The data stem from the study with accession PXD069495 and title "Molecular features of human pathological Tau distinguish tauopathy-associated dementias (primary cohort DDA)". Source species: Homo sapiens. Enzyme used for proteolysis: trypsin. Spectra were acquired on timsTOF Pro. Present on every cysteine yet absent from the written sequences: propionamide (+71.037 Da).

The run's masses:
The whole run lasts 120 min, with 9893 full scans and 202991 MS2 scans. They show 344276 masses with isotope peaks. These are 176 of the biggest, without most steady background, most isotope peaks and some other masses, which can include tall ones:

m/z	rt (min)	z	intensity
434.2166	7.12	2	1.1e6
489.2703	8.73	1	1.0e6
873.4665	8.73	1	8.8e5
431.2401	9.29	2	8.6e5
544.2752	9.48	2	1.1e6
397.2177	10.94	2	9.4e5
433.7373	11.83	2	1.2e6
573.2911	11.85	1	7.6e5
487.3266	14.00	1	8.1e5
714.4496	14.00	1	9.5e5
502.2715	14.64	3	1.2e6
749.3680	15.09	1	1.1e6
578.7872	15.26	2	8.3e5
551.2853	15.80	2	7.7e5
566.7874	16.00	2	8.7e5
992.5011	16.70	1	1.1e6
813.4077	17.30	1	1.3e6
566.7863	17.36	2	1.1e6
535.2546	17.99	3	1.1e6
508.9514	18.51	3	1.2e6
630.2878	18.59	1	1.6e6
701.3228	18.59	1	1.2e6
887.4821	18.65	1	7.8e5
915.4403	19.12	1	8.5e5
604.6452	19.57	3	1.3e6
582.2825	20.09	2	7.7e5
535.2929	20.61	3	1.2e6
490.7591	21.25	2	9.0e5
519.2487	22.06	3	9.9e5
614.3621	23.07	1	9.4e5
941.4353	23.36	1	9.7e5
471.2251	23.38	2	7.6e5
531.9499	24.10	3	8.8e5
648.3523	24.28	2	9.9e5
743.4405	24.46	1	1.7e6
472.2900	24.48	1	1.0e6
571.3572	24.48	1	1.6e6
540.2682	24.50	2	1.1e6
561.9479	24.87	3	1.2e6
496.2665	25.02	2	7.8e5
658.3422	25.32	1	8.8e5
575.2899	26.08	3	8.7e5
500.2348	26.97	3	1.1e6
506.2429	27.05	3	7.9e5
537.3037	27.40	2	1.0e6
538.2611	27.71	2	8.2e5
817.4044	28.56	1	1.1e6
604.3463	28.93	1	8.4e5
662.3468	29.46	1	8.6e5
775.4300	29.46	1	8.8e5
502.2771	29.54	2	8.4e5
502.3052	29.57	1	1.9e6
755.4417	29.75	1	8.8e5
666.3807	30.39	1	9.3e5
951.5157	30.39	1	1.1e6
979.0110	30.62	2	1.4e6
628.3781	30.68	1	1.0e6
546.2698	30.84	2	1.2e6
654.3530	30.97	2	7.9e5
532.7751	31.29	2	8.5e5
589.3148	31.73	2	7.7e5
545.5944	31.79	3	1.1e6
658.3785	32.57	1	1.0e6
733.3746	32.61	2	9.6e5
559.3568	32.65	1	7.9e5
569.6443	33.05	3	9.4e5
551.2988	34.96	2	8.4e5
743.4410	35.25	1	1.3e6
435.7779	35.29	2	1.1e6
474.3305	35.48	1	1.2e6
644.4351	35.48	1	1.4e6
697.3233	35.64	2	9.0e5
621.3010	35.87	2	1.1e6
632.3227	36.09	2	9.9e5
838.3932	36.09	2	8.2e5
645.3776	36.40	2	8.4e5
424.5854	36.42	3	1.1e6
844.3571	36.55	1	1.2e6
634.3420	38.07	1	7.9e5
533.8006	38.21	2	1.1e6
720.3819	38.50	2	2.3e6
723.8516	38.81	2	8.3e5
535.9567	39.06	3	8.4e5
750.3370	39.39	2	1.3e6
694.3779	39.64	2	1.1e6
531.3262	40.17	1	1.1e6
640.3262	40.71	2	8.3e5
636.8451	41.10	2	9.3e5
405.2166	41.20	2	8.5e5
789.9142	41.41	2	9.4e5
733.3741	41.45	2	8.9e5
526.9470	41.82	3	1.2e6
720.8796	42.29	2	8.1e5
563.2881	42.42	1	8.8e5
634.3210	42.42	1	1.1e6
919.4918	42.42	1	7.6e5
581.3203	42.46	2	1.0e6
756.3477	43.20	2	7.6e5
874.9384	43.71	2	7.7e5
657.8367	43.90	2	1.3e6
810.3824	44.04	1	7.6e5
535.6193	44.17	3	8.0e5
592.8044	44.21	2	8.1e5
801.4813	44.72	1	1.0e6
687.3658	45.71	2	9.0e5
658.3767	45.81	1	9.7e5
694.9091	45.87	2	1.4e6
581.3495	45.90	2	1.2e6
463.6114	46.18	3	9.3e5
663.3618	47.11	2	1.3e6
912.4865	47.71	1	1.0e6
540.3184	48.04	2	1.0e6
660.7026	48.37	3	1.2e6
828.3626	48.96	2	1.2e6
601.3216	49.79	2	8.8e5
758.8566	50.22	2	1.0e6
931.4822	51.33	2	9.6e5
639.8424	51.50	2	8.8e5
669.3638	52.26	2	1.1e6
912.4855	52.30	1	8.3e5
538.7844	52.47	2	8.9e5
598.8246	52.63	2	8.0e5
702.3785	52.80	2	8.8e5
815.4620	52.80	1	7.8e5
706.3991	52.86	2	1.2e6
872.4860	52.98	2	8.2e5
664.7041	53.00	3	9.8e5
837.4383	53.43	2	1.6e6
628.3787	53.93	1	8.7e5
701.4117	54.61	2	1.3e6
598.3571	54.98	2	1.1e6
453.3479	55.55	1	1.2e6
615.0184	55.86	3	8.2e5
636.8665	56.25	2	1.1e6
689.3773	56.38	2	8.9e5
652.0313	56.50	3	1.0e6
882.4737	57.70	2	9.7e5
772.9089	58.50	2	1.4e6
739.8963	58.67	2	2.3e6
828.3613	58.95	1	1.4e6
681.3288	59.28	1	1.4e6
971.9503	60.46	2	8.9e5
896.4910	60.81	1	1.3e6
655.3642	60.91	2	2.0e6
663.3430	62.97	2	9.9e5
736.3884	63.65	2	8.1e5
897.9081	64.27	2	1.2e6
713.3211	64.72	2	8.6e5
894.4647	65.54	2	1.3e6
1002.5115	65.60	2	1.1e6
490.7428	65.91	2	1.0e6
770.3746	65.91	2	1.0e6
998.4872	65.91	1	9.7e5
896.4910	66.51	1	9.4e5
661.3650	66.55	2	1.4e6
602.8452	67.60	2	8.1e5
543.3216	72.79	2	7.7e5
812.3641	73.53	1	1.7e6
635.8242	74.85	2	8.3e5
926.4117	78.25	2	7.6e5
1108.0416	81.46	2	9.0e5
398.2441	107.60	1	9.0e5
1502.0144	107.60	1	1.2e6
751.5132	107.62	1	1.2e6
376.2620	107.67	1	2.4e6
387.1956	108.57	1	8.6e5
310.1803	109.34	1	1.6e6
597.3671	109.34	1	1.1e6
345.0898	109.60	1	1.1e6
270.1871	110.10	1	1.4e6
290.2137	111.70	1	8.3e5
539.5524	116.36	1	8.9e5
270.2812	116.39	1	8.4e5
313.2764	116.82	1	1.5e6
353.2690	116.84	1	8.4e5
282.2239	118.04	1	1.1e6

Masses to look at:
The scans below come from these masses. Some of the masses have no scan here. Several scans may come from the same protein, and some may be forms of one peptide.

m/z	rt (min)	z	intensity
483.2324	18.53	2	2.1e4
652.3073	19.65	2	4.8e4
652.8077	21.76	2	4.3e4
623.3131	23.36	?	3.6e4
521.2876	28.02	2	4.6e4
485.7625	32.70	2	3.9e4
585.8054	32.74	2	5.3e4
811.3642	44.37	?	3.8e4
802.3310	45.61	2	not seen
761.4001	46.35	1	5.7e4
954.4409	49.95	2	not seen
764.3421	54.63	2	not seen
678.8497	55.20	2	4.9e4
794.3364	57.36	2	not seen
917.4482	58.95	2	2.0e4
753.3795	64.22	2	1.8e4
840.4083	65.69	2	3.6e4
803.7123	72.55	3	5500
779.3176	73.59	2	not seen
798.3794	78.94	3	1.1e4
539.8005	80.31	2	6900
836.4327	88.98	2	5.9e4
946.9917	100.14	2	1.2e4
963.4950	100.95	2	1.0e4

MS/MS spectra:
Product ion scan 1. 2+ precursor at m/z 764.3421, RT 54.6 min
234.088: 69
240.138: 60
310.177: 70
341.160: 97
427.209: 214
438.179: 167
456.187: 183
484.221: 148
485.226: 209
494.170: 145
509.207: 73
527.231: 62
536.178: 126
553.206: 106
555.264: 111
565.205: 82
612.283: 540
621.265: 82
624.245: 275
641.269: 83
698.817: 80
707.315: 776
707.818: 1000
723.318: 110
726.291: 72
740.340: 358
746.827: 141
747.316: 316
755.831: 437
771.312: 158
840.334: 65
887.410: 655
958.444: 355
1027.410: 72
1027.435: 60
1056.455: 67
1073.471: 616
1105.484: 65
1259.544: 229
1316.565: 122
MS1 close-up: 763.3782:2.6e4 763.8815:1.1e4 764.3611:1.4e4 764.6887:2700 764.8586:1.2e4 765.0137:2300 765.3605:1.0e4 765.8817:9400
Marked peaks: 310.177 (y2 +YK), 484.221 (y3 +C), 555.264 (y4 +A), 612.283 (y5 +G), 740.340 (y6 +Q), 887.410 (y7 +F), 958.444 (y8 +A), 1073.471 (y9 +D), 1259.544 (y10 +W), 1316.565 (y11 +G), 707.315 (y12++ +P), 641.269 (b6), 723.318 (y6-NH3), 1056.455 (y9-NH3), 621.265 (y10-H2O++), 438.179 (b4-NH3), 553.206 (b5-NH3), 624.245 (b6-NH3), 771.312 (b7-NH3), 1027.435 (b10-NH3), 755.831 (precursor-NH3++), 341.160 (internal-PGW), 456.187 (internal-PGWD), 707.818 (y12++ iso1)
Potential peptides:
* NPGWDAFQGACYK, probability 0.99

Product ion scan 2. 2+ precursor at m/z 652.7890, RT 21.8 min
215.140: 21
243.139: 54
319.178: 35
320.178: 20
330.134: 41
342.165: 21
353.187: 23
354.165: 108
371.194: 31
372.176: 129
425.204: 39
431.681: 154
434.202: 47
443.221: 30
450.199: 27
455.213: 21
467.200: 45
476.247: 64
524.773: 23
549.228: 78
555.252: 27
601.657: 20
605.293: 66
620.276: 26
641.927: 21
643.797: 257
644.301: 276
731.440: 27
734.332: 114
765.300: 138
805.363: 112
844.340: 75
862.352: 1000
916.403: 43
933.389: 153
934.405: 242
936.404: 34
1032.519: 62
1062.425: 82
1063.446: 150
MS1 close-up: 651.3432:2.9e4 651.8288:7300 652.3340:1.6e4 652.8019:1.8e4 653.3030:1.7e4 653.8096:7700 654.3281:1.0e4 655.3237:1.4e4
Marked peaks: 319.178 (y3 +SGR), 434.202 (y4 +N[Deamidated]), 549.228 (y5 +D), 765.300 (y7 +SE), 862.352 (y8 +P), 431.681 (y8++), 933.389 (y9 +A), 467.200 (y9++), 1062.425 (y10 +E), 243.139 (b2 +EL), 372.176 (b3 +E), 443.221 (b4 +A), 844.340 (y8-H2O), 354.165 (b3-H2O), 425.204 (b4-H2O), 215.140 (a2)
Potential peptides:
* ELEAPSEDN[Deamidated]SGR, probability 0.98

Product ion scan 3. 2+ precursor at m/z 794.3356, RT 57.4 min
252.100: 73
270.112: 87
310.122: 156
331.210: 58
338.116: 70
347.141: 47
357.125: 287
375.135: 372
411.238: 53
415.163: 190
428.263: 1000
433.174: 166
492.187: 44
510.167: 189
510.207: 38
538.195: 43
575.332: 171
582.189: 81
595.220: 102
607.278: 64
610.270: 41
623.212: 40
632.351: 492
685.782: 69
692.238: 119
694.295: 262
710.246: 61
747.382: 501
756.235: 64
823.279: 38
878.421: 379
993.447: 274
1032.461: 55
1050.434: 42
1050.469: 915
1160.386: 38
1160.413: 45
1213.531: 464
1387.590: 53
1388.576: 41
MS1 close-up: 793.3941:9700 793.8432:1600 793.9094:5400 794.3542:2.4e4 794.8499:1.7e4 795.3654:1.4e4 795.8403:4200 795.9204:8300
Marked peaks: 331.210 (y3 +GVR), 428.263 (y4 +P), 575.332 (y5 +F), 632.351 (y6 +G), 747.382 (y7 +D), 878.421 (y8 +M), 993.447 (y9 +D), 1050.469 (y10 +G), 1213.531 (y11 +Y), 607.278 (y11++), 1387.590 (y12 +C), 694.295 (y12++), 375.135 (b3 +EAC), 538.195 (b4 +Y), 595.220 (b5 +G), 710.246 (b6 +D), 1160.413 (b10), 411.238 (y4-NH3), 1032.461 (y10-H2O), 685.782 (y12-NH3++), 357.125 (b3-H2O), 692.238 (b6-H2O), 823.279 (b7-H2O), 347.141 (a3), 510.207 (a4), 310.122 (internal-CY-CO), 338.116 (internal-CY), 510.167 (internal-CYGD)
Potential peptides:
* EACYGDMDGFPGVR, probability 0.99

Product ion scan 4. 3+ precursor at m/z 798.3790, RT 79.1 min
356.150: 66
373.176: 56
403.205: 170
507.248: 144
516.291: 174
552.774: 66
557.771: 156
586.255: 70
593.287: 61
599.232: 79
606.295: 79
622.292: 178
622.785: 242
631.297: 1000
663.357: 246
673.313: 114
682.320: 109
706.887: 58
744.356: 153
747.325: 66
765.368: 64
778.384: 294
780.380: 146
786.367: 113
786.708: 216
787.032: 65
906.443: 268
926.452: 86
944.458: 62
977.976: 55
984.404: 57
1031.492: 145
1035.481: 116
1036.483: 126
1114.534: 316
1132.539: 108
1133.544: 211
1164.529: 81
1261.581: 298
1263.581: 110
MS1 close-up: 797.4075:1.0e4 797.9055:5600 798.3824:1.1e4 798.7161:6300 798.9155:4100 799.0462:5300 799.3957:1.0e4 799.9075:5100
Marked peaks: 403.205 (y3 +NNR), 516.291 (y4 +I), 663.357 (y5 +F), 778.384 (y6 +D), 906.443 (y7 +Q), 1035.481 (y8 +E), 1164.529 (y9 +E), 1261.581 (y10 +P), 631.297 (y10++), 673.313 (b6), 744.356 (b7 +A), 944.458 (b9 +SI), 1031.492 (b10 +S), 1132.539 (b11 +T), 622.292 (y10-H2O++), 622.785 (y10-NH3++), 926.452 (b9-H2O), 507.248 (b10-H2O++), 1114.534 (b11-H2O), 557.771 (b11-H2O++), 606.295 (b12-H2O++), 599.232 (internal-PEEQD), 1036.483 (y8 iso1)
Potential peptides:
* MYGAHLASISTPEEQDFINNR, probability 0.99

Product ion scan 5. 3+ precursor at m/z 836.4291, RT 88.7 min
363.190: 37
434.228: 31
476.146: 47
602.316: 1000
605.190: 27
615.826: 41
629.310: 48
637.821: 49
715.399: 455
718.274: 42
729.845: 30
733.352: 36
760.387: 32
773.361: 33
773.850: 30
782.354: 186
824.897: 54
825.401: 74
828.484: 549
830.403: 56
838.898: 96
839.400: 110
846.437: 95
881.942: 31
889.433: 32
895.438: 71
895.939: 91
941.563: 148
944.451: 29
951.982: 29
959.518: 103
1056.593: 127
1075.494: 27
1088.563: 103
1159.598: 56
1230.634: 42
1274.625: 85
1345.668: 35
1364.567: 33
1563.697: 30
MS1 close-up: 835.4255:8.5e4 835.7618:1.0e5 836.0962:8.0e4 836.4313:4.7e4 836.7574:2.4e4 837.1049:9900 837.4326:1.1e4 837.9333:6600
Marked peaks: 959.518 (b8), 1088.563 (b9 +E), 1159.598 (b10 +A), 1345.668 (b11 +W), 830.403 (precursor-H2O+++)
Potential peptides:
* SPLM[Oxidation]CVLKEAWTELGLGM[Oxidation]AQAR, probability 0.50
* none of these, probability 0.50
Likely also present: AKPYEGSILEADCDILIPAASEK (3+), giving 363.190 (y3), 434.228 (y4), 602.316 (y6), 715.399 (y7), 733.352 (b7), 828.484 (y8), 846.437 (b8), 941.563 (y9), 1056.593 (y10), 1230.634 (y11), 1274.625 (b12), 1563.697 (b14)

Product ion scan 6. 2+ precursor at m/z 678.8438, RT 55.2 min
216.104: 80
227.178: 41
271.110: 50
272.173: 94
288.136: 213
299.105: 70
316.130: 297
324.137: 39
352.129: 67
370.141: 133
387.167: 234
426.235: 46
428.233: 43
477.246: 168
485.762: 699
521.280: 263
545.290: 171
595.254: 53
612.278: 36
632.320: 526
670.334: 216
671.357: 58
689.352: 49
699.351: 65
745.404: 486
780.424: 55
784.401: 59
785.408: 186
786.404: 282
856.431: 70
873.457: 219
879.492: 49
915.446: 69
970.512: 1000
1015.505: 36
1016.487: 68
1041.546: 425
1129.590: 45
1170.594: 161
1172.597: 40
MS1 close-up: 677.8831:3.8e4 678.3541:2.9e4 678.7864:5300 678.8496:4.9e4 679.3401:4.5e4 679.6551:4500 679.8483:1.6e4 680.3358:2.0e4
Marked peaks: 272.173 (y2 +PR), 545.290 (y4 +CV), 632.320 (y5 +S), 745.404 (y6 +I), 873.457 (y7 +Q), 970.512 (y8 +P), 485.762 (y8++), 1041.546 (y9 +A), 521.280 (y9++), 1170.594 (y10 +E), 316.130 (b2 +WE), 387.167 (b3 +A), 612.278 (b5 +PQ), 856.431 (y7-NH3), 428.233 (y7-H2O++), 477.246 (y8-NH3++), 595.254 (b5-NH3), 288.136 (a2), 670.334 (precursor-NH3++), 426.235 (internal-PQIS), 699.351 (internal-PQISCV)
Potential peptides:
* WEAPQISCVPR, probability 0.99

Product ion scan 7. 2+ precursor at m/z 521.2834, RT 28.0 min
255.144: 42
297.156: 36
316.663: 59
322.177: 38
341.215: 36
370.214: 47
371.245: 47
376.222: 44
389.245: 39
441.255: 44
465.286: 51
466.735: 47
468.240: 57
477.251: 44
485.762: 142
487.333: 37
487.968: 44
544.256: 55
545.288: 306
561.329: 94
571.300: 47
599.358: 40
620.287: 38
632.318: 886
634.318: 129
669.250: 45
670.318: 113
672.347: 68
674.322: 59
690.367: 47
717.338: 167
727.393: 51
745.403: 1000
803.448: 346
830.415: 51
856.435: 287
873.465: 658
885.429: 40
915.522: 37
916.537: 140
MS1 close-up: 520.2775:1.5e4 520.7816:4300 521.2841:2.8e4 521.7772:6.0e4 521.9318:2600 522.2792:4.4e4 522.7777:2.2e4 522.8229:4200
Compared with scan 6, this peptide measures about 315.12 Da lighter. Recurring here: scan 6's y4, y5, y6, y7 and y8++. Moved by the same mass: that scan's b5 to 297.156 (b3 here).
Marked peaks: 371.245 (y3 +VPR), 545.288 (y4 +C), 632.318 (y5 +S), 316.663 (y5++), 745.403 (y6 +I), 873.465 (y7 +Q), 485.762 (y8++ +P), 297.156 (b3 +APQ), 255.144 (y2-NH3), 727.393 (y6-H2O), 856.435 (y7-NH3), 477.251 (y8-NH3++)
Potential peptides:
* APQISCVPR, probability 0.99

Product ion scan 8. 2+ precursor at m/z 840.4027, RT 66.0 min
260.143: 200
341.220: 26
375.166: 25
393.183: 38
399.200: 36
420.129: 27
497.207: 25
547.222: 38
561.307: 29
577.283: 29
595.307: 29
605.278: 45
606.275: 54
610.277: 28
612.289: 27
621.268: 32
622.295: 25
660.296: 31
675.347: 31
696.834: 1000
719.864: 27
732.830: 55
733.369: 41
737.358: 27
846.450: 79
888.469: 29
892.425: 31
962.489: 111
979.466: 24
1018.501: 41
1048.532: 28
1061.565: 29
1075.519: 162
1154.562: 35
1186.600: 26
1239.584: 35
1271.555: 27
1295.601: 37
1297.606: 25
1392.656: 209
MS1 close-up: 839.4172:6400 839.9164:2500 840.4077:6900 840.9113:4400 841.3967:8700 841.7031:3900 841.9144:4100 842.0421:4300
Marked peaks: 733.369 (y6), 846.450 (y7 +L), 1018.501 (y9 +GD), 1075.519 (y10 +G), 1295.601 (y12 +GY), 1392.656 (y13 +P), 696.834 (y13++), 605.278 (b5), 260.143 (a2), 577.283 (a5), 375.166 (internal-PGYG)
Potential peptides:
* CLPGYGGDLCDVGLR, probability 0.90

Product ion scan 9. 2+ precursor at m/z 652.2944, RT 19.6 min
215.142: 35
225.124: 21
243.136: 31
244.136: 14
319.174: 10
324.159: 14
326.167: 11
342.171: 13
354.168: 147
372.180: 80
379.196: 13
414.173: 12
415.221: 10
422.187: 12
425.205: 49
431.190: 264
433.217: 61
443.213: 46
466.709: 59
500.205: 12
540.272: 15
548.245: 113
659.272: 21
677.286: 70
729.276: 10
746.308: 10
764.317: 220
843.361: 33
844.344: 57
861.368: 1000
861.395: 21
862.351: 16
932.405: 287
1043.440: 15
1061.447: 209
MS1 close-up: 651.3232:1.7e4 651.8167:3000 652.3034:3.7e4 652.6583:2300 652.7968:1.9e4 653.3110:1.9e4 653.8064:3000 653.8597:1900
Relative to scan 2, this peptide measures about 0.99 Da lighter. The peaks in common include scan 2's b2, b3, b4 and y3. Moved by the same mass, divided by the ion's charge: that scan's y4 to 433.217, y5 to 548.245, y7 to 764.317, y8 to 861.368, y8++ to 431.190.
Marked peaks: 319.174 (y3 +SGR), 433.217 (y4 +N), 548.245 (y5 +D), 677.286 (y6 +E), 764.317 (y7 +S), 861.368 (y8 +P), 431.190 (y8++), 932.405 (y9 +A), 466.709 (y9++), 1061.447 (y10 +E), 243.136 (b2 +EL), 372.180 (b3 +E), 443.213 (b4 +A), 540.272 (b5 +P), 659.272 (y6-H2O), 746.308 (y7-H2O), 843.361 (y8-H2O), 844.344 (y8-NH3), 422.187 (y8-H2O++), 1043.440 (y10-H2O), 225.124 (b2-H2O), 354.168 (b3-H2O), 425.205 (b4-H2O), 215.142 (a2), 415.221 (a4)
Potential peptides:
* ELEAPSEDNSGR, probability 0.99

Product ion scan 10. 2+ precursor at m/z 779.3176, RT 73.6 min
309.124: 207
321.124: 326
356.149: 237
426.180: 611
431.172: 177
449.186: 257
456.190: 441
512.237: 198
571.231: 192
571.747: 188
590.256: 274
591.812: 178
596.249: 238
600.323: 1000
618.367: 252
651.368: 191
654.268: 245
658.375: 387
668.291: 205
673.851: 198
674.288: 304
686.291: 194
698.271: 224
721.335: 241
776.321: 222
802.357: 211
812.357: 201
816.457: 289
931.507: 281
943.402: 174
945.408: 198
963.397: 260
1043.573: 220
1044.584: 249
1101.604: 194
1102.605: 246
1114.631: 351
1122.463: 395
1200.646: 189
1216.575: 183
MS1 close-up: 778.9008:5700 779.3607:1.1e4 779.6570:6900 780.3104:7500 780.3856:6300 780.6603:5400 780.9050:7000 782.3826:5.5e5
Marked peaks: 321.124 (y3 +GAC), 449.186 (y4 +Q), 596.249 (y5 +F), 1122.463 (y10), 776.321 (b6), 431.172 (y4-H2O)
Potential peptides:
* FCNPGWDAFQGAC, probability 0.90

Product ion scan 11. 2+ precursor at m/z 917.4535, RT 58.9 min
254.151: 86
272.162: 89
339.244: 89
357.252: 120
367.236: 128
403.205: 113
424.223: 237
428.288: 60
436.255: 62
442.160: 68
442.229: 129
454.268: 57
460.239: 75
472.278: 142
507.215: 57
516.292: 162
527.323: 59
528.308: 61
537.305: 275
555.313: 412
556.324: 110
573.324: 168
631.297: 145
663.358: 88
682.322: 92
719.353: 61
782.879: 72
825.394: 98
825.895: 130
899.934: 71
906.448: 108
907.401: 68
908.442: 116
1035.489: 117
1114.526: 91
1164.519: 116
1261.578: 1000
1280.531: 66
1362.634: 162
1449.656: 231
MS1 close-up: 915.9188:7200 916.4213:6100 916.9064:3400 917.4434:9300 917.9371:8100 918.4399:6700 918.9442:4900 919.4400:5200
Compared with scan 4, the neutral mass is about 559.22 Da lighter. Shared peaks include that scan's y3, y4, y5, y7, y8, y9, y10 and y10++. Shifted by that mass: that scan's b10 to 472.278 (b5 here), b11 to 573.324 (b6 here).
Marked peaks: 403.205 (y3 +NNR), 516.292 (y4 +I), 663.358 (y5 +F), 906.448 (y7 +QD), 1035.489 (y8 +E), 1164.519 (y9 +E), 1261.578 (y10 +P), 631.297 (y10++), 1362.634 (y11 +T), 1449.656 (y12 +S), 825.394 (y14++ +SI), 272.162 (b3 +LAS), 472.278 (b5 +IS), 573.324 (b6 +T), 254.151 (b3-H2O), 367.236 (b4-H2O), 454.268 (b5-H2O), 555.313 (b6-H2O), 908.442 (precursor-H2O++), 825.895 (y14++ iso1)
Potential peptides:
* LASISTPEEQDFINNR, probability 0.99

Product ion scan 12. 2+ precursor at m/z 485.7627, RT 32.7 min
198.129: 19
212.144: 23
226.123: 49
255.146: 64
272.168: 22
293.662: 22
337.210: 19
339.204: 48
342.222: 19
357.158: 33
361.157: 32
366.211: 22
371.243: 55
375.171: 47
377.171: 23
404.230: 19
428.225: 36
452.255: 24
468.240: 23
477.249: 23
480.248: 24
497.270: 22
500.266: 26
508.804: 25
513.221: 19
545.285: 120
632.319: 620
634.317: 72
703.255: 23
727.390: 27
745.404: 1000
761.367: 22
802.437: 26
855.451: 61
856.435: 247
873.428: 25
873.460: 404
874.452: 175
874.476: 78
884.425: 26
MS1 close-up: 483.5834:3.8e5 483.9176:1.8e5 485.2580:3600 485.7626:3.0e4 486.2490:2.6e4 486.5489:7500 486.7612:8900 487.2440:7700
Against scan 7, the neutral mass is about 71.04 Da lighter. The peaks in common include scan 7's y3, y4, y5, y6 and y7.
Marked peaks: 272.168 (y2 +PR), 371.243 (y3 +V), 545.285 (y4 +C), 632.319 (y5 +S), 745.404 (y6 +I), 873.460 (y7 +Q), 226.123 (b2 +PQ), 339.204 (b3 +I), 255.146 (y2-NH3), 727.390 (y6-H2O), 855.451 (y7-H2O), 856.435 (y7-NH3), 428.225 (y7-H2O++), 477.249 (precursor-NH3++), 357.158 (internal-ISC-H2O), 361.157 (internal-SCV), 375.171 (internal-ISC)
Potential peptides:
* PQISCVPR, probability 0.99

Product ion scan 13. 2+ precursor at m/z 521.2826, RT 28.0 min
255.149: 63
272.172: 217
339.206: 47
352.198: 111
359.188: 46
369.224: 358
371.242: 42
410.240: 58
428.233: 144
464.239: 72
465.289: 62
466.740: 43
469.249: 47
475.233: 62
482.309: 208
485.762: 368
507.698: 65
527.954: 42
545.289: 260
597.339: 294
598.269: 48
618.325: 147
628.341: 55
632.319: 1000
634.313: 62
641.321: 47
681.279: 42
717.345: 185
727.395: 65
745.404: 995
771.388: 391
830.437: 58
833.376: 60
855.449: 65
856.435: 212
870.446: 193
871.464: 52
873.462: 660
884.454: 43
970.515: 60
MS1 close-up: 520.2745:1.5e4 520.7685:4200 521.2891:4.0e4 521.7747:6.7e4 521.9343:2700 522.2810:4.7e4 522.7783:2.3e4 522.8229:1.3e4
The same precursor as scan 7 and at about the same time. Recurring here: scan 7's y3, y4, y5, y6, y7 and y8++.
Marked peaks: 272.172 (y2 +PR), 371.242 (y3 +V), 545.289 (y4 +C), 632.319 (y5 +S), 745.404 (y6 +I), 873.462 (y7 +Q), 970.515 (y8 +P), 485.762 (y8++), 410.240 (b4), 727.395 (y6-H2O), 855.449 (y7-H2O), 856.435 (y7-NH3), 428.233 (y7-H2O++)
Potential peptides:
* APQISCVPR, probability 0.99

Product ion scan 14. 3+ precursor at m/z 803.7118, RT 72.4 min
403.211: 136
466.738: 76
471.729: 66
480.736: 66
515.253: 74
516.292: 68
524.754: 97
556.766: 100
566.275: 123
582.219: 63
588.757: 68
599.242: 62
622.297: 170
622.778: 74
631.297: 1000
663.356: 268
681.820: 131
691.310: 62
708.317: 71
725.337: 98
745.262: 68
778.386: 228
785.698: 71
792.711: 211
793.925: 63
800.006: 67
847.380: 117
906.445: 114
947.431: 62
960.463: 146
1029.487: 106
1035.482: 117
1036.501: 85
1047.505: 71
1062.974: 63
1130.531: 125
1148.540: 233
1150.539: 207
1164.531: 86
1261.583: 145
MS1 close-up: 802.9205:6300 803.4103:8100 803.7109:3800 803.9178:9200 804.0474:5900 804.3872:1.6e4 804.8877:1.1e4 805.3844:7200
Relative to scan 4, this peptide measures about 16.00 Da heavier. Recurring here: that scan's y4, y5, y6, y7, y8, y9, y10 and y10++. Moved by the same mass: that scan's b9 to 960.463, b10 to 1047.505, b11 to 1148.540.
Marked peaks: 516.292 (y4), 663.356 (y5 +F), 778.386 (y6 +D), 906.445 (y7 +Q), 1035.482 (y8 +E), 1164.531 (y9 +E), 1261.583 (y10 +P), 631.297 (y10++), 681.820 (y11++ +T), 725.337 (y12++ +S), 847.380 (b8), 960.463 (b9 +I), 480.736 (b9++), 1047.505 (b10 +S), 1148.540 (b11 +T), 947.431 (b17++), 622.297 (y10-H2O++), 622.778 (y10-NH3++), 471.729 (b9-H2O++), 1029.487 (b10-H2O), 1130.531 (b11-H2O)
Potential peptides:
* M[Oxidation]YGAHLASISTPEEQDFINNR, probability 0.99

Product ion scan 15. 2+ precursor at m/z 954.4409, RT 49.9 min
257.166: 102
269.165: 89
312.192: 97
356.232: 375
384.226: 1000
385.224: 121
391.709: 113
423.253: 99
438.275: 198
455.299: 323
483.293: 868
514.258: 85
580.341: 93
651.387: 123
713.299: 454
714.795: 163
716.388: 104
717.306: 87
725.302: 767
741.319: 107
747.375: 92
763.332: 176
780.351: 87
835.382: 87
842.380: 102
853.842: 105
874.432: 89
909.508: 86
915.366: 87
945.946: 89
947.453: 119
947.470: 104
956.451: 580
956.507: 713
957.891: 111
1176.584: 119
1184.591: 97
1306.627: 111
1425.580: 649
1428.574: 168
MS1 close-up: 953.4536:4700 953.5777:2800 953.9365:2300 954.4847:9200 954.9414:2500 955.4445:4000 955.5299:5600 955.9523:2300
Marked peaks: 725.302 (y6), 1425.580 (y13), 713.299 (y13++), 384.226 (b5), 483.293 (b6 +V), 580.341 (b7 +P), 651.387 (b8 +A), 356.232 (a5), 455.299 (a6)
Potential peptides:
* GGVAVVPASGDCVPSPCHN, probability 0.70
* none of these, probability 0.30

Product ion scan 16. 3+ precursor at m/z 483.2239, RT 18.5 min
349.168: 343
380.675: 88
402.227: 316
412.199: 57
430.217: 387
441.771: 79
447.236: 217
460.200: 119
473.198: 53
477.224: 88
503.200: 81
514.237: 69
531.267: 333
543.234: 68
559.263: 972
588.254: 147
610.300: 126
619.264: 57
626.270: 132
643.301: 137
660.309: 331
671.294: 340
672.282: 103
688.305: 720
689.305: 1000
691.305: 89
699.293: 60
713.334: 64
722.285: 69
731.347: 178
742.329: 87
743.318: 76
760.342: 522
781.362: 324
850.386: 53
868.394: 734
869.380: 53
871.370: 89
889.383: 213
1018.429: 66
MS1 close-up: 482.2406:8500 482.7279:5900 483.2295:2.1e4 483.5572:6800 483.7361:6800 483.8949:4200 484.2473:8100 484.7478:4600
Marked peaks: 349.168 (y2 +CR), 477.224 (y3 +Q), 689.305 (y5 +ET[Dehydrated]), 760.342 (y6 +A), 380.675 (y6++), 889.383 (y7 +E), 1018.429 (y8 +E), 430.217 (b3 +RSW), 559.263 (b4 +E), 688.305 (b5 +E), 460.200 (y3-NH3), 543.234 (y4-NH3), 671.294 (y5-H2O), 672.282 (y5-NH3), 743.318 (y6-NH3), 402.227 (a3), 531.267 (a4), 660.309 (a5)
Potential peptides:
* RSWEEAET[Dehydrated]QCR, probability 0.85
* none of these, probability 0.15

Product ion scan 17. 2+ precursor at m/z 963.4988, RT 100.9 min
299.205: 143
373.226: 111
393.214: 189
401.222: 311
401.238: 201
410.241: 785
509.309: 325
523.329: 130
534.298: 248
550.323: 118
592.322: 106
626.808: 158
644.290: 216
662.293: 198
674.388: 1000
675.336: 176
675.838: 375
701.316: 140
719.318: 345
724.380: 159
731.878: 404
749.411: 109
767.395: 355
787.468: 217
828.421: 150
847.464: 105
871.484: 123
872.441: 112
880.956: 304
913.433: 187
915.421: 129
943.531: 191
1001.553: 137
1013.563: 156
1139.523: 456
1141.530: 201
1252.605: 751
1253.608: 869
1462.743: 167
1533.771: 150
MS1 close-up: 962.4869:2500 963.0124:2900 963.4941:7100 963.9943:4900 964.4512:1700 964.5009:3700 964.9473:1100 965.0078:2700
Marked peaks: 393.214 (y3 +QVF), 674.388 (y6 +PLA), 787.468 (y7 +L), 1013.563 (y9 +PE), 401.222 (b4), 662.293 (b6 +SC), 719.318 (b7 +G), 913.433 (b9 +PP), 1139.523 (b11 +PE), 1252.605 (b12 +L), 1462.743 (b14 +PL), 1533.771 (b15 +A), 644.290 (b6-H2O), 701.316 (b7-H2O), 373.226 (a4), 410.241 (internal-PLAQ), 509.309 (internal-PLAQV), 550.323 (internal-PELPL), 1253.608 (b12 iso1)
Potential peptides:
* MGLVSCGPPPELPLAQVF, probability 0.90

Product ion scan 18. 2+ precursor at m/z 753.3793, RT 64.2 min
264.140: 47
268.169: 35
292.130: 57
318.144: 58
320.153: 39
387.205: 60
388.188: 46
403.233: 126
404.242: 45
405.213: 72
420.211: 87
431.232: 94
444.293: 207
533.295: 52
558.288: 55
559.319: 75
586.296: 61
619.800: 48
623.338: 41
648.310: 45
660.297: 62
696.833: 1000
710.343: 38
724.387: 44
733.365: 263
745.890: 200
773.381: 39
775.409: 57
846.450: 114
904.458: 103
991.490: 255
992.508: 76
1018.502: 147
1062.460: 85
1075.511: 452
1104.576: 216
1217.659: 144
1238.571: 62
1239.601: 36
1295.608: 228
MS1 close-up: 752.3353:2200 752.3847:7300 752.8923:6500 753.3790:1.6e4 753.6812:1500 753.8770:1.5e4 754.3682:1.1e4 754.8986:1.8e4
Relative to scan 8, this peptide measures about 174.05 Da lighter. Shared peaks include that scan's y6, y7, y9, y10, y12 and y13++. Moved by the same mass: that scan's b5 to 431.232 (b4 here).
Marked peaks: 444.293 (y4), 559.319 (y5 +D), 733.365 (y6 +C), 846.450 (y7 +L), 1018.502 (y9 +GD), 1075.511 (y10 +G), 1238.571 (y11 +Y), 619.800 (y11++), 1295.608 (y12 +G), 648.310 (y12++), 696.833 (y13++ +P), 268.169 (b3 +LPG), 431.232 (b4 +Y), 660.297 (b7 +GGD), 773.381 (b8 +L), 1062.460 (b10 +CD), 403.233 (a4), 318.144 (internal-PGY)
Potential peptides:
* LPGYGGDLCDVGLR, probability 0.99

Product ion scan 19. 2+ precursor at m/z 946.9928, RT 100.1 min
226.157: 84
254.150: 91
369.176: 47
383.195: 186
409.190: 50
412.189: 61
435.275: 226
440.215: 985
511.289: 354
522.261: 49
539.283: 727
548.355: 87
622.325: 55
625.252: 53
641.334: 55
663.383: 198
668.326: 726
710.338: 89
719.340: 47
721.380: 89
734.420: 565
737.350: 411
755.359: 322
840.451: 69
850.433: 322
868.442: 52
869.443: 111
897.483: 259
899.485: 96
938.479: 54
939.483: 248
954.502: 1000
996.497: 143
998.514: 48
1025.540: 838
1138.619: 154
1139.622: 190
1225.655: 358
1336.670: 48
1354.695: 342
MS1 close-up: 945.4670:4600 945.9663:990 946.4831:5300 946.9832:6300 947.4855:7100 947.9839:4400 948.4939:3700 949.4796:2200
Marked peaks: 641.334 (y5), 755.359 (y6 +N), 868.442 (y7 +L), 996.497 (y8 +Q), 840.451 (b7), 897.483 (b8 +G), 1025.540 (b9 +Q), 1138.619 (b10 +L), 737.350 (y6-H2O), 850.433 (y7-H2O), 710.338 (b6-NH3), 938.479 (precursor-NH3++), 1139.622 (b10 iso1)
Potential peptides:
* LDNLDRIGQLNYFPSK, probability 0.40
* none of these, probability 0.60

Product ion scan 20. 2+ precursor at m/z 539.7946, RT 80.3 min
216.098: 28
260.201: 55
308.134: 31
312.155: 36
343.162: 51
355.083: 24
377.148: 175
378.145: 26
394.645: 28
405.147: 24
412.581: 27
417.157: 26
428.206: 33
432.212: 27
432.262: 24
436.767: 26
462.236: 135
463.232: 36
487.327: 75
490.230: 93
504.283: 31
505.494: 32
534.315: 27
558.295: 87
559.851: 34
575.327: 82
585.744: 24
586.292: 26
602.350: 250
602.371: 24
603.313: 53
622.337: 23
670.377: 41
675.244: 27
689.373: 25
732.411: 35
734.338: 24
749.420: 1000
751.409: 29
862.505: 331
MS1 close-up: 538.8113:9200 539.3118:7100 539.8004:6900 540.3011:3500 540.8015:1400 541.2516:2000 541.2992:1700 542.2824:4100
Marked peaks: 260.201 (y2 +LK), 487.327 (y4 +NI), 602.350 (y5 +D), 749.420 (y6 +F), 862.505 (y7 +I), 312.155 (b3-H2O), 343.162 (internal-DNI), 377.148 (internal-FDN), 490.230 (internal-IFDN)
Potential peptides:
* DTIFDNILK, probability 0.99

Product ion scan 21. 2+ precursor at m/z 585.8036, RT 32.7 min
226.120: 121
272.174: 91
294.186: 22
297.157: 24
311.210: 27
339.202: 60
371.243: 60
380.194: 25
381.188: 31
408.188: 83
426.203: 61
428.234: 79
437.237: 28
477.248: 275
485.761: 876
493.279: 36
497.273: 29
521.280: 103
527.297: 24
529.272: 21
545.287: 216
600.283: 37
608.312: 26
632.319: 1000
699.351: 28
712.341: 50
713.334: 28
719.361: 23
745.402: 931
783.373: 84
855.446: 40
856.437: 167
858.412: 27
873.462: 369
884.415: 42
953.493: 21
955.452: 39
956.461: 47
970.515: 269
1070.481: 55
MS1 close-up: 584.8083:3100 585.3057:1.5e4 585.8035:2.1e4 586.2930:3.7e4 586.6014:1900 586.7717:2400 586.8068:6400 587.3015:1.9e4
Against scan 7, the neutral mass is about 129.04 Da heavier. The peaks in common include scan 7's y3, y4, y5, y6, y7 and y8++. Moved by the same mass: scan 7's b3 to 426.203 (b4 here).
Marked peaks: 272.174 (y2 +PR), 371.243 (y3 +V), 545.287 (y4 +C), 632.319 (y5 +S), 745.402 (y6 +I), 873.462 (y7 +Q), 437.237 (y7++), 970.515 (y8 +P), 485.761 (y8++), 521.280 (y9++ +A), 426.203 (b4), 855.446 (y7-H2O), 856.437 (y7-NH3), 428.234 (y7-H2O++), 953.493 (y8-NH3), 477.248 (y8-NH3++), 408.188 (b4-H2O), 226.120 (internal-PQ), 297.157 (internal-APQ), 339.202 (internal-PQI), 600.283 (internal-PQISC), 699.351 (internal-PQISCV)
Potential peptides:
* EAPQISCVPR, probability 0.99

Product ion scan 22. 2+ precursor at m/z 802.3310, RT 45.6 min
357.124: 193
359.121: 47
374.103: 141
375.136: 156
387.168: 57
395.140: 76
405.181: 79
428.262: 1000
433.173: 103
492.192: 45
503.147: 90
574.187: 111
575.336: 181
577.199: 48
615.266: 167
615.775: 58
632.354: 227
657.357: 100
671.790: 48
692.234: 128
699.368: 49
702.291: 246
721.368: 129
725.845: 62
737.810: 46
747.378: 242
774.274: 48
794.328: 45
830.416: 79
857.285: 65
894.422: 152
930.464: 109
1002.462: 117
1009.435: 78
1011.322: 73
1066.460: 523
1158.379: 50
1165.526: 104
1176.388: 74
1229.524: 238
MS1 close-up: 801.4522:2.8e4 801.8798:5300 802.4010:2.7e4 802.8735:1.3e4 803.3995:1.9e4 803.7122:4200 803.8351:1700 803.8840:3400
Compared with scan 3, the neutral mass is about 15.99 Da heavier. Shared peaks include that scan's b3, y4, y5, y6 and y7. Moved by the same mass: that scan's b10 to 1176.388, y8 to 894.422, y9 to 1009.435, y10 to 1066.460, y11 to 1229.524.
Marked peaks: 428.262 (y4), 575.336 (y5 +F), 632.354 (y6 +G), 747.378 (y7 +D), 894.422 (y8 +M[Oxidation]), 1009.435 (y9 +D), 1066.460 (y10 +G), 1229.524 (y11 +Y), 615.266 (y11++), 702.291 (y12++ +C), 737.810 (y13++ +A), 375.136 (b3 +EAC), 857.285 (b7), 1176.388 (b10 +DGF), 830.416 (y8-CH4SO), 1002.462 (y10-CH4SO), 1165.526 (y11-CH4SO), 357.124 (b3-H2O), 577.199 (b5-H2O), 692.234 (b6-H2O), 1011.322 (b9-H2O), 1158.379 (b10-H2O), 395.140 (internal-CYG)
Potential peptides:
* EACYGDM[Oxidation]DGFPGVR, probability 0.99

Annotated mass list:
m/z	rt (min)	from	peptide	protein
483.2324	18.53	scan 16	RSWEEAET[Dehydrated]QCR	BCAN
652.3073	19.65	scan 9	ELEAPSEDNSGR	BCAN
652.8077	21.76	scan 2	ELEAPSEDN[Deamidated]SGR	BCAN
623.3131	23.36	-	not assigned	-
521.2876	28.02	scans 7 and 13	APQISCVPR	BCAN
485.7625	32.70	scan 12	PQISCVPR	BCAN
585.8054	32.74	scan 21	EAPQISCVPR	BCAN
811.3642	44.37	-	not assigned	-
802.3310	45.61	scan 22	EACYGDM[Oxidation]DGFPGVR	BCAN
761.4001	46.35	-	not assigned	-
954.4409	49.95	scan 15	GGVAVVPASGDCVPSPCHN (uncertain)	BCAN, if the peptide is right
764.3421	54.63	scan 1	NPGWDAFQGACYK	BCAN
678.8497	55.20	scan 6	WEAPQISCVPR	BCAN
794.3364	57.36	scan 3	EACYGDMDGFPGVR	BCAN
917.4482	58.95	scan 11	LASISTPEEQDFINNR	BCAN
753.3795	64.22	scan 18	LPGYGGDLCDVGLR	BCAN
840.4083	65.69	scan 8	CLPGYGGDLCDVGLR	BCAN
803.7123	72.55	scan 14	M[Oxidation]YGAHLASISTPEEQDFINNR	BCAN
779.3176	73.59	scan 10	FCNPGWDAFQGAC	BCAN
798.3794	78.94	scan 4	MYGAHLASISTPEEQDFINNR	BCAN
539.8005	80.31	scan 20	DTIFDNILK	GNA12
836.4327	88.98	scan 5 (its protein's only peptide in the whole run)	SPLM[Oxidation]CVLKEAWTELGLGM[Oxidation]AQAR (only a guess)	SMPD2, if the peptide is right (rests on one peptide)
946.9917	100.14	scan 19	LDNLDRIGQLNYFPSK (only a guess)	GNA12, if the peptide is right
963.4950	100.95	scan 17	MGLVSCGPPPELPLAQVF	BCAN

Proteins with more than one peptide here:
- Scans 1, 2, 3, 4, 6, 7, 8, 9, 10, 11, 12, 13, 14, 16, 17, 18, 21 and 22: 14 peptides of Brevican core protein (BCAN, Q96GW7). These scans cover residues 222-235, 606-617, 672-701, 707-738, 810-827 and 864-874 of its 911 residues. Scan 15 may belong here too.